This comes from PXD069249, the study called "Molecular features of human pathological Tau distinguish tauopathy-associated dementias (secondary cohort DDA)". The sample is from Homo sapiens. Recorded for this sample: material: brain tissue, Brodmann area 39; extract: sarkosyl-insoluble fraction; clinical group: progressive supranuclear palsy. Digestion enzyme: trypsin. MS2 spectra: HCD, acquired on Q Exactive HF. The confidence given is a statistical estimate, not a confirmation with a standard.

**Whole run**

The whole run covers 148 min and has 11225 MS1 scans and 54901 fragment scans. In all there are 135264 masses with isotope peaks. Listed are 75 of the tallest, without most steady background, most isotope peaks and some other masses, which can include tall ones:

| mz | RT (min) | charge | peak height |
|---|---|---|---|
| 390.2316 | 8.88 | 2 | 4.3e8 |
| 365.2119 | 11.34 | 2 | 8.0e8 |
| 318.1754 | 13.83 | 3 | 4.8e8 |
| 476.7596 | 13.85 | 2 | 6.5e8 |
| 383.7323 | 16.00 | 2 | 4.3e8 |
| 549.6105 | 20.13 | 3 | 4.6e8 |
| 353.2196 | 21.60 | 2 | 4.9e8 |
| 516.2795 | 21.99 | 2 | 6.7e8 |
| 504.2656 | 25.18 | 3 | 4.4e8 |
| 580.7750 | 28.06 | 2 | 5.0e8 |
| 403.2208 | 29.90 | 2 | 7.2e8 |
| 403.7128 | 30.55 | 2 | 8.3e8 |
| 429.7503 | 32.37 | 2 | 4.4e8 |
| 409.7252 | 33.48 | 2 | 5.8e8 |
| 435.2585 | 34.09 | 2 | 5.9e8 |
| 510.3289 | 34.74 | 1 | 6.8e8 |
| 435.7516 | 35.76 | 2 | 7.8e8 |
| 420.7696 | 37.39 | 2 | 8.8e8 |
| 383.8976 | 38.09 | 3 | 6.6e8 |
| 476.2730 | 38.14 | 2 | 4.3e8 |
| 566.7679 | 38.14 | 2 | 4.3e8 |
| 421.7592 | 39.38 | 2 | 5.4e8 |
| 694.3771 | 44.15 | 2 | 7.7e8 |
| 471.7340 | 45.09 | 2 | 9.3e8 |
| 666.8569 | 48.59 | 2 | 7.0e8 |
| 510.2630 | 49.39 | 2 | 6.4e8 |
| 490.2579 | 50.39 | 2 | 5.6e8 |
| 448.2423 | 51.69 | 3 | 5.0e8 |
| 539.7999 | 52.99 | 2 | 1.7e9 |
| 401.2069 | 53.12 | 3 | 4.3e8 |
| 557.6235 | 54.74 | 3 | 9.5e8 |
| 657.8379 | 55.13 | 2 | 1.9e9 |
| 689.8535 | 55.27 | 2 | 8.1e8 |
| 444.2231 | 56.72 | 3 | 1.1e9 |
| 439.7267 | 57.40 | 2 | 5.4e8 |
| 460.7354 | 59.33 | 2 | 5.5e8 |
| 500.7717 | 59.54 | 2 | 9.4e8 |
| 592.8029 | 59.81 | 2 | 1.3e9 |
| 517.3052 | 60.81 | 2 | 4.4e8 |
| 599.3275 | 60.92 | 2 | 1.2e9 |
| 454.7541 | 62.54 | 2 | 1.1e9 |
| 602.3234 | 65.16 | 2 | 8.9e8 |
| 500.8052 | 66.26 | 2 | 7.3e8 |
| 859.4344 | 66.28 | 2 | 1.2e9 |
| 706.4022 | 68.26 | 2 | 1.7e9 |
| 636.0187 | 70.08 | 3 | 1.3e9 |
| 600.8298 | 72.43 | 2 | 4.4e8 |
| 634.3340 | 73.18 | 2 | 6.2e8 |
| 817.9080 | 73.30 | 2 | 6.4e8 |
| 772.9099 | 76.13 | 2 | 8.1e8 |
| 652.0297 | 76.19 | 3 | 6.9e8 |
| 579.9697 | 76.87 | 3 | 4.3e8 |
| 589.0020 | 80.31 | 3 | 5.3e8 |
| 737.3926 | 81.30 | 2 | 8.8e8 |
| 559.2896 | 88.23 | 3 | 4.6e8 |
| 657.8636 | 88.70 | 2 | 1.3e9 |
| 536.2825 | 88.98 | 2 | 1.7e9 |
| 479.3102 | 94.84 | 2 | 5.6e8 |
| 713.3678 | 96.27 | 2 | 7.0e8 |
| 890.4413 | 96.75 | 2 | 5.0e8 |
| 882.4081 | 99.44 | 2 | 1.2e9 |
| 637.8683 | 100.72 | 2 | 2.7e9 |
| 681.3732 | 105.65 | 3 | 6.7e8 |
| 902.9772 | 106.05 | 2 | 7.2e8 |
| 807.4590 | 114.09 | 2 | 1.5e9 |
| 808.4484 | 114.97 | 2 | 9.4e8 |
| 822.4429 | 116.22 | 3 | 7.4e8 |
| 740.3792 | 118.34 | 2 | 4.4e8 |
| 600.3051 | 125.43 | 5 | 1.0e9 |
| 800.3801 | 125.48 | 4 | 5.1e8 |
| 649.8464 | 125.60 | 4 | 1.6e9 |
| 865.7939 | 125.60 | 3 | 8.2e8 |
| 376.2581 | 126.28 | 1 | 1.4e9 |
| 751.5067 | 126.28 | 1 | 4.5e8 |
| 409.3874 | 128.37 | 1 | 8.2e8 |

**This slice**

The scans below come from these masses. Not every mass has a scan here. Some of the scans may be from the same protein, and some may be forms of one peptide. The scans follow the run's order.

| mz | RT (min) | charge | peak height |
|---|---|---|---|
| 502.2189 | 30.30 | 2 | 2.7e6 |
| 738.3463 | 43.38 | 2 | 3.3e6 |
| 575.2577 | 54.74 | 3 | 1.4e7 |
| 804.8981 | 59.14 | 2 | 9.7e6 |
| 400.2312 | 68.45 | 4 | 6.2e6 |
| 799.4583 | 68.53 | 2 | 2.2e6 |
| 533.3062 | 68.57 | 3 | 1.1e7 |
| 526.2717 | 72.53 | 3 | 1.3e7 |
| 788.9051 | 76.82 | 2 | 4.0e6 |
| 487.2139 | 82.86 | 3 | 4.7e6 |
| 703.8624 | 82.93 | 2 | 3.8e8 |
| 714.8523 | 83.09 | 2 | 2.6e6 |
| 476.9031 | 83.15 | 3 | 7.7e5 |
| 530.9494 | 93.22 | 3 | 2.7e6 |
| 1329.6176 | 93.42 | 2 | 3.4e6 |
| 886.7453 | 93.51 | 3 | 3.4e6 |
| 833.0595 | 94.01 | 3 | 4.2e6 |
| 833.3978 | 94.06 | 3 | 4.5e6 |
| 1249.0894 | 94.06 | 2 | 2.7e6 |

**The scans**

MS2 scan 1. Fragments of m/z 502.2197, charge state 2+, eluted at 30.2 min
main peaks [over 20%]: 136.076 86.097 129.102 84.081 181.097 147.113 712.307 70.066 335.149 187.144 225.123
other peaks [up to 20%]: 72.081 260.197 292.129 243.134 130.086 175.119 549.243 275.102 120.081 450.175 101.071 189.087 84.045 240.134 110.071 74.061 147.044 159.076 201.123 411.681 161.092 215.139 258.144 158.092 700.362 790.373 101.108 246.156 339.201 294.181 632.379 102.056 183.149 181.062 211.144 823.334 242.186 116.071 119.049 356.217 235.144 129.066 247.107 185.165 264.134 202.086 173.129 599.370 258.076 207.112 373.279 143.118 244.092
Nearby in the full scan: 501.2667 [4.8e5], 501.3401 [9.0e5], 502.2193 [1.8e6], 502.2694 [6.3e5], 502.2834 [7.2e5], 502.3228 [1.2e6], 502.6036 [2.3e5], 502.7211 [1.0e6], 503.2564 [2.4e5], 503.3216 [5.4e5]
Assignments: 175.119 (y1+), 335.149 (y3+), 450.175 (y4+), 549.243 (y5+), 712.307 (y6+), 292.129 (b2+), 158.092 (y1-NH3+), 823.334 (y7-NH3+), 411.681 (y7-H2O++), 275.102 (b2-NH3+), 264.134 (a2+), 72.081 (immonium V), 84.045 (immonium Q-NH3), 101.071 (immonium Q), 136.076 (immonium Y)
Best candidate: YQYVDCGR 99%

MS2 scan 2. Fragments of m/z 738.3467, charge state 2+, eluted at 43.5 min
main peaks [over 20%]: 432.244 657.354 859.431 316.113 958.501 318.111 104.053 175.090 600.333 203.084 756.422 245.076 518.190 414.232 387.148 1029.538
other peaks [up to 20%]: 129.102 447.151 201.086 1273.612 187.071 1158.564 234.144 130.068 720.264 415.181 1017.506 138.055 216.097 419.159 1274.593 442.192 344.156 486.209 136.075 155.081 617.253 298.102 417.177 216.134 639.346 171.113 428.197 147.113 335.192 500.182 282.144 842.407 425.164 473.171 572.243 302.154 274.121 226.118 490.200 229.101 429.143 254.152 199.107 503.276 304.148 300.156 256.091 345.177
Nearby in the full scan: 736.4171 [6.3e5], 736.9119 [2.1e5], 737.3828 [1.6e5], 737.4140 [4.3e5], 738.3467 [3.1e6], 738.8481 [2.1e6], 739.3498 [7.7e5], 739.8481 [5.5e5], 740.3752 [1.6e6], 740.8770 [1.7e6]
Assignments: 147.113 (y1+), 234.144 (y2+), 335.192 (y3+), 432.244 (y4+), 503.276 (y5+), 600.333 (y6+), 657.354 (y7+), 756.422 (y8+), 859.431 (y9+), 958.501 (y10+), 1029.538 (y11+), 1273.612 (y13+), 203.084 (b2+), 318.111 (b3+), 447.151 (b4+), 518.190 (b5+), 617.253 (b6+), 720.264 (b7+), 129.102 (y1-H2O+), 216.134 (y2-H2O+), 414.232 (y4-H2O+), 639.346 (y7-H2O+), 842.407 (y9-NH3+), 429.143 (b4-H2O+), 500.182 (b5-H2O+), 175.090 (a2+), 419.159 (a4+), 155.081 (int. GP), 171.113 (int. AV), 187.071 (int. AD), 199.107 (int. PT), 201.086 (int. EA), 226.118 (int. GPA), 245.076 (int. DE), 274.121 (int. AVC), 282.144 (int. EAV-H2O), 298.102 (int. ADE-H2O), 300.156 (int. EAV), 302.154 (int. VCV), 316.113 (int. ADE), 387.148 (int. ADEA), 415.181 (int. DEAV), 104.053 (immonium M)
Best candidate: MADEAVCVGPAPTSK 99%

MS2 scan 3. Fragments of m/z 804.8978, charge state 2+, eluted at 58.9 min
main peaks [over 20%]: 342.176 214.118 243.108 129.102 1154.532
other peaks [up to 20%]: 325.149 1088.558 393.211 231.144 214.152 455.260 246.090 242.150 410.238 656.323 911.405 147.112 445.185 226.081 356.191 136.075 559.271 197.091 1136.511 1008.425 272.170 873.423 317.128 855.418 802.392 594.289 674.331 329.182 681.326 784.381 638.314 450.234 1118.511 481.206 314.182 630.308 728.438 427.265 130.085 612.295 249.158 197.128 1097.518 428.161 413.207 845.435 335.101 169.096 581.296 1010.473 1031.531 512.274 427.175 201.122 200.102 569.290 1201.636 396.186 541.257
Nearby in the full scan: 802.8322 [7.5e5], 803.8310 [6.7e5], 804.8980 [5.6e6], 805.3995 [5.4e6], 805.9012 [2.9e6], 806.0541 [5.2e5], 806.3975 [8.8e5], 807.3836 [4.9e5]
Assignments: 147.112 (y1+), 481.206 (y4+), 594.289 (y5+), 681.326 (y6+), 911.405 (y8+), 1010.473 (y9+), 1097.518 (y10+), 1154.532 (y11+), 214.118 (b2+), 342.176 (b3+), 455.260 (b4+), 129.102 (y1-H2O+), 130.085 (y1-NH3+), 1136.511 (y11-H2O+), 197.091 (b2-NH3+), 325.149 (b3-NH3+), 314.182 (a3+), 427.265 (a4+), 200.102 (int. QA), 201.122 (int. VT), 214.152 (int. QI-CO), 242.150 (int. QI), 243.108 (int. NQ), 329.182 (int. SLQ), 335.101 (int. QAC(diox)), 356.191 (int. NQI)
Best candidate: VNQIGSVTESLQAC(diox)K 60% / VNQIGSVTESIQAC(diox)K 25%

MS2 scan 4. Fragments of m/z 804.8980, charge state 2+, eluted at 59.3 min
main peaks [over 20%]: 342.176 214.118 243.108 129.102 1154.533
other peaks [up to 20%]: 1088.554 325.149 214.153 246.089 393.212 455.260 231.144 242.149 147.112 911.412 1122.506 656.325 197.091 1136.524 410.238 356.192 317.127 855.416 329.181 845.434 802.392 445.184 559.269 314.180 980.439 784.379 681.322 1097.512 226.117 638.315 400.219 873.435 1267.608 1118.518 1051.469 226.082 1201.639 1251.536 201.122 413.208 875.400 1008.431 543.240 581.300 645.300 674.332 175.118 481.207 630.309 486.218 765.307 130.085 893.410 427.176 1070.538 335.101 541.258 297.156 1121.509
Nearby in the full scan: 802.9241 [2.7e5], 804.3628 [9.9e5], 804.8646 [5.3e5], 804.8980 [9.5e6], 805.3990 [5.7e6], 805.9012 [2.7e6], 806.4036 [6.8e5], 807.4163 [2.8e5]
Assignments: 147.112 (y1+), 481.207 (y4+), 681.322 (y6+), 911.412 (y8+), 1097.512 (y10+), 1154.533 (y11+), 1267.608 (y12+), 214.118 (b2+), 342.176 (b3+), 455.260 (b4+), 129.102 (y1-H2O+), 130.085 (y1-NH3+), 1136.524 (y11-H2O+), 197.091 (b2-NH3+), 325.149 (b3-NH3+), 581.300 (b6-H2O+), 314.180 (a3+), 201.122 (int. VT), 214.153 (int. QI-CO), 242.149 (int. QI), 243.108 (int. NQ), 329.181 (int. SLQ), 335.101 (int. QAC(diox)), 356.192 (int. NQI), 400.219 (int. SLQA)
Best candidate: VNQIGSVTESLQAC(diox)K 60% / VNQIGSVTESIQAC(diox)K 25%

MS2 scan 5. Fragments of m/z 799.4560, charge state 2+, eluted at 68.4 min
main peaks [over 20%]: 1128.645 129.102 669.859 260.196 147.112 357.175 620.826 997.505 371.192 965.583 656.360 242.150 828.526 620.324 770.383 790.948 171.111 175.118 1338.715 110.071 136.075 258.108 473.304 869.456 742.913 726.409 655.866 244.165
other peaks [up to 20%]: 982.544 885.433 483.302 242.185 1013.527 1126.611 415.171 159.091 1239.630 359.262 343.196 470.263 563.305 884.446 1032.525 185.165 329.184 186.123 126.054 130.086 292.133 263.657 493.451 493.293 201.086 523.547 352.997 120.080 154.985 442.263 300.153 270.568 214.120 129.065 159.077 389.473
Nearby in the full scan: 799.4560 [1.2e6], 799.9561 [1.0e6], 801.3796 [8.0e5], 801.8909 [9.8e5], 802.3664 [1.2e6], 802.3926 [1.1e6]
Assignments: 147.112 (y1+), 260.196 (y2+), 359.262 (y3+), 473.304 (y4+), 828.526 (y7+), 965.583 (y8+), 483.302 (y8++), 1128.645 (y9+), 742.913 (y13++), 171.111 (b2+), 242.150 (b3+), 371.192 (b4+), 470.263 (b5+), 770.383 (b7+), 997.505 (b9+), 563.305 (b10++), 1239.630 (b11+), 620.324 (b11++), 1338.715 (b12+), 669.859 (b12++), 726.409 (b13++), 129.102 (y1-H2O+), 130.086 (y1-NH3+), 242.185 (y2-H2O+), 343.196 (a4+), 442.263 (a5+), 790.948 (p-NH3++), 129.065 (int. GA), 186.123 (int. NV-CO), 201.086 (int. AE), 214.120 (int. NV), 258.108 (int. GAE), 300.153 (int. AEV), 357.175 (int. GAEV), 415.171 (int. YHN), 110.071 (immonium H), 136.075 (immonium Y), 620.826 (b11++ isotope)
Best candidate: IGAEVYHNLKNVIK 99%

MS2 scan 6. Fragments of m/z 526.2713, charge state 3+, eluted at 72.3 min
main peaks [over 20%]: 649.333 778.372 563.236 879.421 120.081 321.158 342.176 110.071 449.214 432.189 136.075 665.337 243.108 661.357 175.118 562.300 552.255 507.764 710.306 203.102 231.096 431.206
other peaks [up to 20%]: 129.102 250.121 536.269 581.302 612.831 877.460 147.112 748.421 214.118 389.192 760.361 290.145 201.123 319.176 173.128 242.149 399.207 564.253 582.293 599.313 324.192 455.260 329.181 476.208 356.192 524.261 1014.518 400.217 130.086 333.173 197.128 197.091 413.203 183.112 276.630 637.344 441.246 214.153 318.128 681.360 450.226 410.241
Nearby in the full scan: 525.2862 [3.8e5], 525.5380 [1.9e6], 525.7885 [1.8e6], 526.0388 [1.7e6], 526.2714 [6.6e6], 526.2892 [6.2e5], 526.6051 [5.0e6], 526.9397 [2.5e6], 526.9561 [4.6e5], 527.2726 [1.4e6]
Assignments: 147.112 (y1+), 250.121 (y2+), 321.158 (y3+), 449.214 (y4+), 562.300 (y5+), 649.333 (y6+), 778.372 (y7+), 879.421 (y8+), 214.118 (b2+), 342.176 (b3+), 455.260 (b4+), 599.313 (b6+), 129.102 (y1-H2O+), 130.086 (y1-NH3+), 432.189 (y4-NH3+), 760.361 (y7-H2O+), 431.206 (y8-H2O++), 524.261 (y10-H2O++), 197.091 (b2-NH3+), 581.302 (b6-H2O+), 681.360 (b7-NH3+), 173.128 (int. VT-CO), 183.112 (int. VT-H2O), 201.123 (int. VT), 203.102 (int. TE-CO), 214.153 (int. QI-CO), 231.096 (int. TE), 242.149 (int. QI), 243.108 (int. NQ), 318.128 (int. TES), 329.181 (int. SLQ), 356.192 (int. NQI), 400.217 (int. SLQA)
Best candidate: VNQIGSVTESLQACK 80% / VNQIGSVTESIQACK 15%

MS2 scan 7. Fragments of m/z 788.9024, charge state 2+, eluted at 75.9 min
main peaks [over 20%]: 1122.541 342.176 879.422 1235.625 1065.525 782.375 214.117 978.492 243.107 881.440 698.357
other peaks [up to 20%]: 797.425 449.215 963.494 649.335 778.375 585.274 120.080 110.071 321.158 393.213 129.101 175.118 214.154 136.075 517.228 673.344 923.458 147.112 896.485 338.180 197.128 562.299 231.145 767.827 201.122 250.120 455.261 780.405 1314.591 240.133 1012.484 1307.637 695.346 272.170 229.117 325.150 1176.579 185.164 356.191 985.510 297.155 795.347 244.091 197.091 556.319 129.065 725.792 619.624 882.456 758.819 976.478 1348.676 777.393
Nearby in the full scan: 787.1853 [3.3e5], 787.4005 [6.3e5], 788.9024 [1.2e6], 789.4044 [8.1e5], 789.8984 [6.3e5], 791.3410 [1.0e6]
Assignments: 147.112 (y1+), 250.120 (y2+), 321.158 (y3+), 449.215 (y4+), 562.299 (y5+), 649.335 (y6+), 778.375 (y7+), 879.422 (y8+), 978.492 (y9+), 1065.525 (y10+), 1122.541 (y11+), 1235.625 (y12+), 214.117 (b2+), 342.176 (b3+), 455.261 (b4+), 129.101 (y1-H2O+), 673.344 (y13-H2O++), 197.091 (b2-NH3+), 325.150 (b3-NH3+), 201.122 (int. VT), 243.107 (int. NQ), 356.191 (int. NQI)
Best candidate: VNQIGSVTESLQACK 80% / VNQIGSVTESIQACK 15%

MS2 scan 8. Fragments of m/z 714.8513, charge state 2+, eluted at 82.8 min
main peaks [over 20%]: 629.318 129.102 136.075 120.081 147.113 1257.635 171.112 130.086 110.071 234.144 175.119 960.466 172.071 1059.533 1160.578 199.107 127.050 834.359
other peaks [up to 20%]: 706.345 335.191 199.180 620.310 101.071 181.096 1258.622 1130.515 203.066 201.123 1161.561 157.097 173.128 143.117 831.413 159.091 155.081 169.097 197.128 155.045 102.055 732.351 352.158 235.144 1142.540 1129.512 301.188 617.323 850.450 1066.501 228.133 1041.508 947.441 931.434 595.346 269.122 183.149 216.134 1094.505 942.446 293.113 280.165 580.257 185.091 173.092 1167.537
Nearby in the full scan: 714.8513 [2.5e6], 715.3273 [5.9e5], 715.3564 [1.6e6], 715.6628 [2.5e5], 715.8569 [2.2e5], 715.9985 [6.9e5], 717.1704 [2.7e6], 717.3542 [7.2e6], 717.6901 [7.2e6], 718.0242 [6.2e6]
Assignments: 147.113 (y1+), 234.144 (y2+), 335.191 (y3+), 595.346 (y5+), 732.351 (y6+), 831.413 (y7+), 960.466 (y8+), 1059.533 (y9+), 1160.578 (y10+), 1257.635 (y11+), 629.318 (y11++), 172.071 (b2+), 269.122 (b3+), 834.359 (b8+), 947.441 (b9+), 1094.505 (b10+), 129.102 (y1-H2O+), 130.086 (y1-NH3+), 216.134 (y2-H2O+), 942.446 (y8-H2O+), 1041.508 (y9-H2O+), 620.310 (y11-H2O++), 155.045 (b2-NH3+), 352.158 (b4-H2O+), 706.345 (p-NH3++), 171.112 (int. PT-CO), 173.128 (int. TV-CO), 181.096 (int. PT-H2O), 199.107 (int. PT), 201.123 (int. TV), 102.055 (immonium E), 120.081 (immonium F)
Best candidate: GNPTVEVDLFTSK with a sodium ion in place of a proton (+21.982 Da) (unlocalised) 90%

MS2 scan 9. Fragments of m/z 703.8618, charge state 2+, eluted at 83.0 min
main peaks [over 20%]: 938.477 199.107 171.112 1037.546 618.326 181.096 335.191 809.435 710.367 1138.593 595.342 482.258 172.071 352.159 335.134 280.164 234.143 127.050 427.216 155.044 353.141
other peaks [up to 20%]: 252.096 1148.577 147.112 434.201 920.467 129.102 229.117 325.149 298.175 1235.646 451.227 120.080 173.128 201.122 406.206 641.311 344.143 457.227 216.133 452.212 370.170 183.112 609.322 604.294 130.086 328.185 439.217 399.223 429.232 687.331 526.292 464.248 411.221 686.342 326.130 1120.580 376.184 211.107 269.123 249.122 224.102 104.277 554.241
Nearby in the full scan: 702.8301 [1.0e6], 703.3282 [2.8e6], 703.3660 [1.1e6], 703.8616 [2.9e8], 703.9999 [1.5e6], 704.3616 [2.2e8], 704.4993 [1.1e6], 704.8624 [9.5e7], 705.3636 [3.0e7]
Relative to scan 8, the neutral mass is about 21.98 Da lighter. The peaks in common include that scan's b2+, b3+, y1+, y2+, y3+ and y5+. Shifted by that mass: scan 8's y6+ to 710.367, y7+ to 809.435, y8+ to 938.477, y9+ to 1037.546, y10+ to 1138.593.
Assignments: 147.112 (y1+), 234.143 (y2+), 335.191 (y3+), 482.258 (y4+), 595.342 (y5+), 710.367 (y6+), 809.435 (y7+), 938.477 (y8+), 1037.546 (y9+), 1138.593 (y10+), 1235.646 (y11+), 618.326 (y11++), 172.071 (b2+), 269.123 (b3+), 370.170 (b4+), 129.102 (y1-H2O+), 130.086 (y1-NH3+), 216.133 (y2-H2O+), 464.248 (y4-H2O+), 920.467 (y8-H2O+), 1120.580 (y10-H2O+), 609.322 (y11-H2O++), 155.044 (b2-NH3+), 252.096 (b3-NH3+), 352.159 (b4-H2O+), 353.141 (b4-NH3+), 451.227 (b5-H2O+), 452.212 (b5-NH3+), 171.112 (int. PT-CO), 173.128 (int. TV-CO), 181.096 (int. PT-H2O), 183.112 (int. TV-H2O), 199.107 (int. PT), 201.122 (int. TV), 211.107 (int. VE-H2O), 229.117 (int. VE), 249.122 (int. FT), 280.164 (int. PTV-H2O), 298.175 (int. PTV), 326.130 (int. EVD-H2O), 328.185 (int. VEV), 344.143 (int. EVD), 376.184 (int. DLF), 427.216 (int. PTVE), 429.232 (int. TVEV), 457.227 (int. EVDL), 641.311 (int. PTVEVD), 120.080 (immonium F)
Best candidate: GNPTVEVDLFTSK 99%

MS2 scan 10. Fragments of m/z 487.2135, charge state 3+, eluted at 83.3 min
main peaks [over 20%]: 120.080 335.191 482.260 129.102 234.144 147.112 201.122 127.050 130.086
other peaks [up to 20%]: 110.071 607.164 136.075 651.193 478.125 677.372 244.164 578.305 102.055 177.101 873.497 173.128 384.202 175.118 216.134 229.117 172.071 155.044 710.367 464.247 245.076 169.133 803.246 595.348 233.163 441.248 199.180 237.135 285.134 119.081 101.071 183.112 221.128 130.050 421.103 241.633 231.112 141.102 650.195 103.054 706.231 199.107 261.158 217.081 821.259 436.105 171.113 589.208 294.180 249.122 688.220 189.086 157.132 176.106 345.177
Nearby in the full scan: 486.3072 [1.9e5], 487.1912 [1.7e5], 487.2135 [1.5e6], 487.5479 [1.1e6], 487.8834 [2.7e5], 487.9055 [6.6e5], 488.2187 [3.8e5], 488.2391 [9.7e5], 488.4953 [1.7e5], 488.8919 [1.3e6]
Against scan 9, the neutral mass is about 52.91 Da heavier. The peaks in common include scan 9's b2+, y1+, y2+, y3+, y4+, y5+ and y6+.
Assignments: 147.112 (y1+), 234.144 (y2+), 335.191 (y3+), 482.260 (y4+), 241.633 (y4++), 595.348 (y5+), 710.367 (y6+), 172.071 (b2+), 651.193 (b6+), 129.102 (y1-H2O+), 130.086 (y1-NH3+), 216.134 (y2-H2O+), 464.247 (y4-H2O+), 155.044 (b2-NH3+), 171.113 (int. PT-CO), 173.128 (int. TV-CO), 183.112 (int. TV-H2O), 189.086 (int. TS), 199.107 (int. PT), 201.122 (int. TV), 221.128 (int. FT-CO), 229.117 (int. DL), 231.112 (int. FT-H2O), 233.163 (int. LF-CO), 249.122 (int. FT), 261.158 (int. LF), 120.080 (immonium F)
Best candidate: GNPTVEVDLFTSK, carrying an iron(III) ion in place of three protons (+52.911 Da) at an undetermined site 90%

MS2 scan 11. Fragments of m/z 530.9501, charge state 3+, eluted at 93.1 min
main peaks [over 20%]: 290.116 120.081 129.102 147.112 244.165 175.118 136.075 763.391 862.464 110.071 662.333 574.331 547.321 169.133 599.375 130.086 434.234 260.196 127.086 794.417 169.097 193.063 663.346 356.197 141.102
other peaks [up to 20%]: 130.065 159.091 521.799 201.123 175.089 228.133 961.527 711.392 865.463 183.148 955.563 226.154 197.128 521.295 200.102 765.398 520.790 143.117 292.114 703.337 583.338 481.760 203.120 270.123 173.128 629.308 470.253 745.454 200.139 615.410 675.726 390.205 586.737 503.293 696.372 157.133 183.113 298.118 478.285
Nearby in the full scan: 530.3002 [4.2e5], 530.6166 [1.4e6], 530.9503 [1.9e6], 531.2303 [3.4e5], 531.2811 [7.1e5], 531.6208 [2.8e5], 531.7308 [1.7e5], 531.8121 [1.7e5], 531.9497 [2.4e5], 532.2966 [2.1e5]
Assignments: 147.112 (y1+), 260.196 (y2+), 599.375 (y5+), 955.563 (y8+), 478.285 (y8++), 521.799 (y9++), 129.102 (y1-H2O+), 130.086 (y1-NH3+), 120.081 (immonium F)
Best candidate: NGFMVSPMKPLEIK 90%
Likely also present: AMGAAQVVVTDLSATR (3+, m/z 530.62): 175.118 (y1+), 434.234 (y4+), 547.321 (y5+), 629.308 (b7+), 763.391 (y7+), 862.464 (y8+), 961.527 (y9+)

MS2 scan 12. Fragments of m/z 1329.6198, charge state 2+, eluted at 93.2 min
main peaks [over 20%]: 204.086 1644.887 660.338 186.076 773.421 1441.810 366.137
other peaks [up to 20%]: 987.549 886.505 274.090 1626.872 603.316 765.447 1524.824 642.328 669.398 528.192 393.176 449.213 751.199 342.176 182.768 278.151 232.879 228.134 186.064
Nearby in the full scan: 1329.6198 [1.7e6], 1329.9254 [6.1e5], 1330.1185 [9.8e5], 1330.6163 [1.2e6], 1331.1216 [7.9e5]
Assignments: 278.151 (y2+), 393.176 (y3+), 603.316 (y5+), 660.338 (y6+), 773.421 (y7+), 886.505 (y8+), 987.549 (y9+), 228.134 (b2+), 342.176 (b3+), 669.398 (b6+), 642.328 (y6-H2O+), 765.447 (b7-NH3+), 186.076 (HexNAc-H2O oxonium), 204.086 (HexNAc oxonium), 366.137 (HexHexNAc oxonium), 528.192 (Hex2HexNAc oxonium), 1441.810 (Y0+), 1644.887 (Y1+)
Best candidate: LNN(HexNAc2Hex5)ITIIGPLDMK 90%

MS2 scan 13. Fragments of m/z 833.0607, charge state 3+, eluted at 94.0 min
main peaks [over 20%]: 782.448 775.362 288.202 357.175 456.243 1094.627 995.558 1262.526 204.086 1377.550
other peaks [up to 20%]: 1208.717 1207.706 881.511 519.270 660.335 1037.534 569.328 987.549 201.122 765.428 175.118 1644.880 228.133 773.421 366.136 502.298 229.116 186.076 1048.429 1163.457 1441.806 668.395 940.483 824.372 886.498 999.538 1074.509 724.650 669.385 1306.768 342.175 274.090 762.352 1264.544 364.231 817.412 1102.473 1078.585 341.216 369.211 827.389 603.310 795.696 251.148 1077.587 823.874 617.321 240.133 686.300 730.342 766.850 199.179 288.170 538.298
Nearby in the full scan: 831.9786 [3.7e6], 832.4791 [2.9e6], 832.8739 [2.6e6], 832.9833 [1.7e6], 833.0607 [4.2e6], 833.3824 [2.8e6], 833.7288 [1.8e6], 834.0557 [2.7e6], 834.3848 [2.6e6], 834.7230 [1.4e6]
Assignments: 603.310 (y5+), 660.335 (y6+), 773.421 (y7+), 886.498 (y8+), 987.549 (y9+), 228.133 (b2+), 342.175 (b3+), 669.385 (b6+), 538.298 (b5-H2O+), 186.076 (HexNAc-H2O oxonium), 204.086 (HexNAc oxonium), 366.136 (HexHexNAc oxonium), 1441.806 (Y0+), 1644.880 (Y1+)
Best candidate: LNNITIIGPLDMK plus an N-glycan near 1054 Da; its composition is open, taking the precursor as the M+1 isotope peak 90%

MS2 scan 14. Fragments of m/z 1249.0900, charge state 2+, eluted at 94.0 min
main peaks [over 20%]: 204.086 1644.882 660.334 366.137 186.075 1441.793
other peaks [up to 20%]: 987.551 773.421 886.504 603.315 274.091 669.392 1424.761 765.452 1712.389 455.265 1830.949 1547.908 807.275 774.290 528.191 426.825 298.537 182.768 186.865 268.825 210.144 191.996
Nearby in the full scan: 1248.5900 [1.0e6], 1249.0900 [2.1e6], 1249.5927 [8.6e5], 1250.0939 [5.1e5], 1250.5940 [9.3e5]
Assignments: 603.315 (y5+), 660.334 (y6+), 773.421 (y7+), 886.504 (y8+), 987.551 (y9+), 455.265 (b4+), 669.392 (b6+), 765.452 (b7-NH3+), 186.075 (HexNAc-H2O oxonium), 204.086 (HexNAc oxonium), 366.137 (HexHexNAc oxonium), 528.191 (Hex2HexNAc oxonium), 1441.793 (Y0+), 1644.882 (Y1+)
Best candidate: LNN(HexNAc2Hex4)ITIIGPLDMK as its M+1 isotope 90%

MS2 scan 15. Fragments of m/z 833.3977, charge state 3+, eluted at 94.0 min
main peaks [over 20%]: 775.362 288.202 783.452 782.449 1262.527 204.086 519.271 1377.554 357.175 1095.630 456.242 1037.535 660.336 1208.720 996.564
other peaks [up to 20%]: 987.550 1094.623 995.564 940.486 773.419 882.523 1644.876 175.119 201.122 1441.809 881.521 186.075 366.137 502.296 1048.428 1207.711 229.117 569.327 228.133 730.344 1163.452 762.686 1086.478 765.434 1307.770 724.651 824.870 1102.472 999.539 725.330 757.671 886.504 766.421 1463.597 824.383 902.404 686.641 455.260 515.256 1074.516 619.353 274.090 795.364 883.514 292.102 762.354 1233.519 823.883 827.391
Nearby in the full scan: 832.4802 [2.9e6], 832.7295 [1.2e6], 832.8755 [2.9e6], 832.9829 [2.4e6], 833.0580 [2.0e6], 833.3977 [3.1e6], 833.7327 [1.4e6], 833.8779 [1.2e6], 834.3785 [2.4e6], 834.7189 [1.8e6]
Assignments: 660.336 (y6+), 773.419 (y7+), 886.504 (y8+), 987.550 (y9+), 228.133 (b2+), 455.260 (b4+), 186.075 (HexNAc-H2O oxonium), 204.086 (HexNAc oxonium), 366.137 (HexHexNAc oxonium), 1441.809 (Y0+), 1644.876 (Y1+)
Best candidate: LNNITIIGPLDMK, glycosylated (about 1054 Da of glycan, composition uncertain), taking the precursor as the M+2 isotope peak 90%

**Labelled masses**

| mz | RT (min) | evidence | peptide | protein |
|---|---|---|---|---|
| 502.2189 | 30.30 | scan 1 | YQYVDCGR | TMEM106B |
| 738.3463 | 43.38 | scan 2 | MADEAVCVGPAPTSK | PCCA |
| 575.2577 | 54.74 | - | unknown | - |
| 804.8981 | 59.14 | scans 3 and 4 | VNQIGSVTESLQAC(diox)K (I or L uncertain) | ENO1 (or a close relative) |
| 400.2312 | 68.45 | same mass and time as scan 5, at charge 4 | IGAEVYHNLKNVIK | ENO1 |
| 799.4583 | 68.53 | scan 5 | IGAEVYHNLKNVIK | ENO1 |
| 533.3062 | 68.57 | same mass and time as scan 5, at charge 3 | IGAEVYHNLKNVIK | ENO1 |
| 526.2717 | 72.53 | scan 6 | VNQIGSVTESLQACK (I or L uncertain) | ENO1 (or a close relative) |
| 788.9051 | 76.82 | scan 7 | VNQIGSVTESLQACK (I or L uncertain) | ENO1 (or a close relative) |
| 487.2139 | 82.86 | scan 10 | GNPTVEVDLFTSK plus an iron(III) ion in place of three protons (+52.911 Da), site not determined | ENO1 |
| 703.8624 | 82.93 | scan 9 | GNPTVEVDLFTSK | ENO1 |
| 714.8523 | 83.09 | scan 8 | GNPTVEVDLFTSK and a sodium ion in place of a proton (+21.982 Da), position not fixed by the fragments | ENO1 |
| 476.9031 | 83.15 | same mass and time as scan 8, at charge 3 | GNPTVEVDLFTSK plus a sodium ion in place of a proton (+21.982 Da), site not determined | ENO1 |
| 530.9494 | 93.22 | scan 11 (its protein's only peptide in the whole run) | NGFMVSPMKPLEIK | DPP9 (rests on one peptide) |
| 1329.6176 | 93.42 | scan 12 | LNN(HexNAc2Hex5)ITIIGPLDMK | TMEM106B |
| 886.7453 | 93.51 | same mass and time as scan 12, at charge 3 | LNN(HexNAc2Hex5)ITIIGPLDMK | TMEM106B |
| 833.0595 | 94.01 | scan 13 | LNNITIIGPLDMK plus an N-glycan near 1054 Da; its composition is open, taking the precursor as the M+1 isotope peak | TMEM106B |
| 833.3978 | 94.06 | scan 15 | LNNITIIGPLDMK plus an N-glycan near 1054 Da; its composition is open, taking the precursor as the M+2 isotope peak | TMEM106B |
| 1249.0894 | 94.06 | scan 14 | LNN(HexNAc2Hex4)ITIIGPLDMK as its M+1 isotope | TMEM106B |

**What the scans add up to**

- Scans 1, 12, 13, 14 and 15: 2 peptides of Transmembrane protein 106B (TMEM106B, Q9NUM4). These scans cover residues 181-193 and 248-255 of its 274 residues.
- Scans 3, 4, 5, 6, 7, 8, 9 and 10: 3 peptides of Alpha-enolase (ENO1, P06733). These scans cover residues 16-28, 184-197 and 344-358 of its 434 residues. 1 of the peptides could also come from a close relative.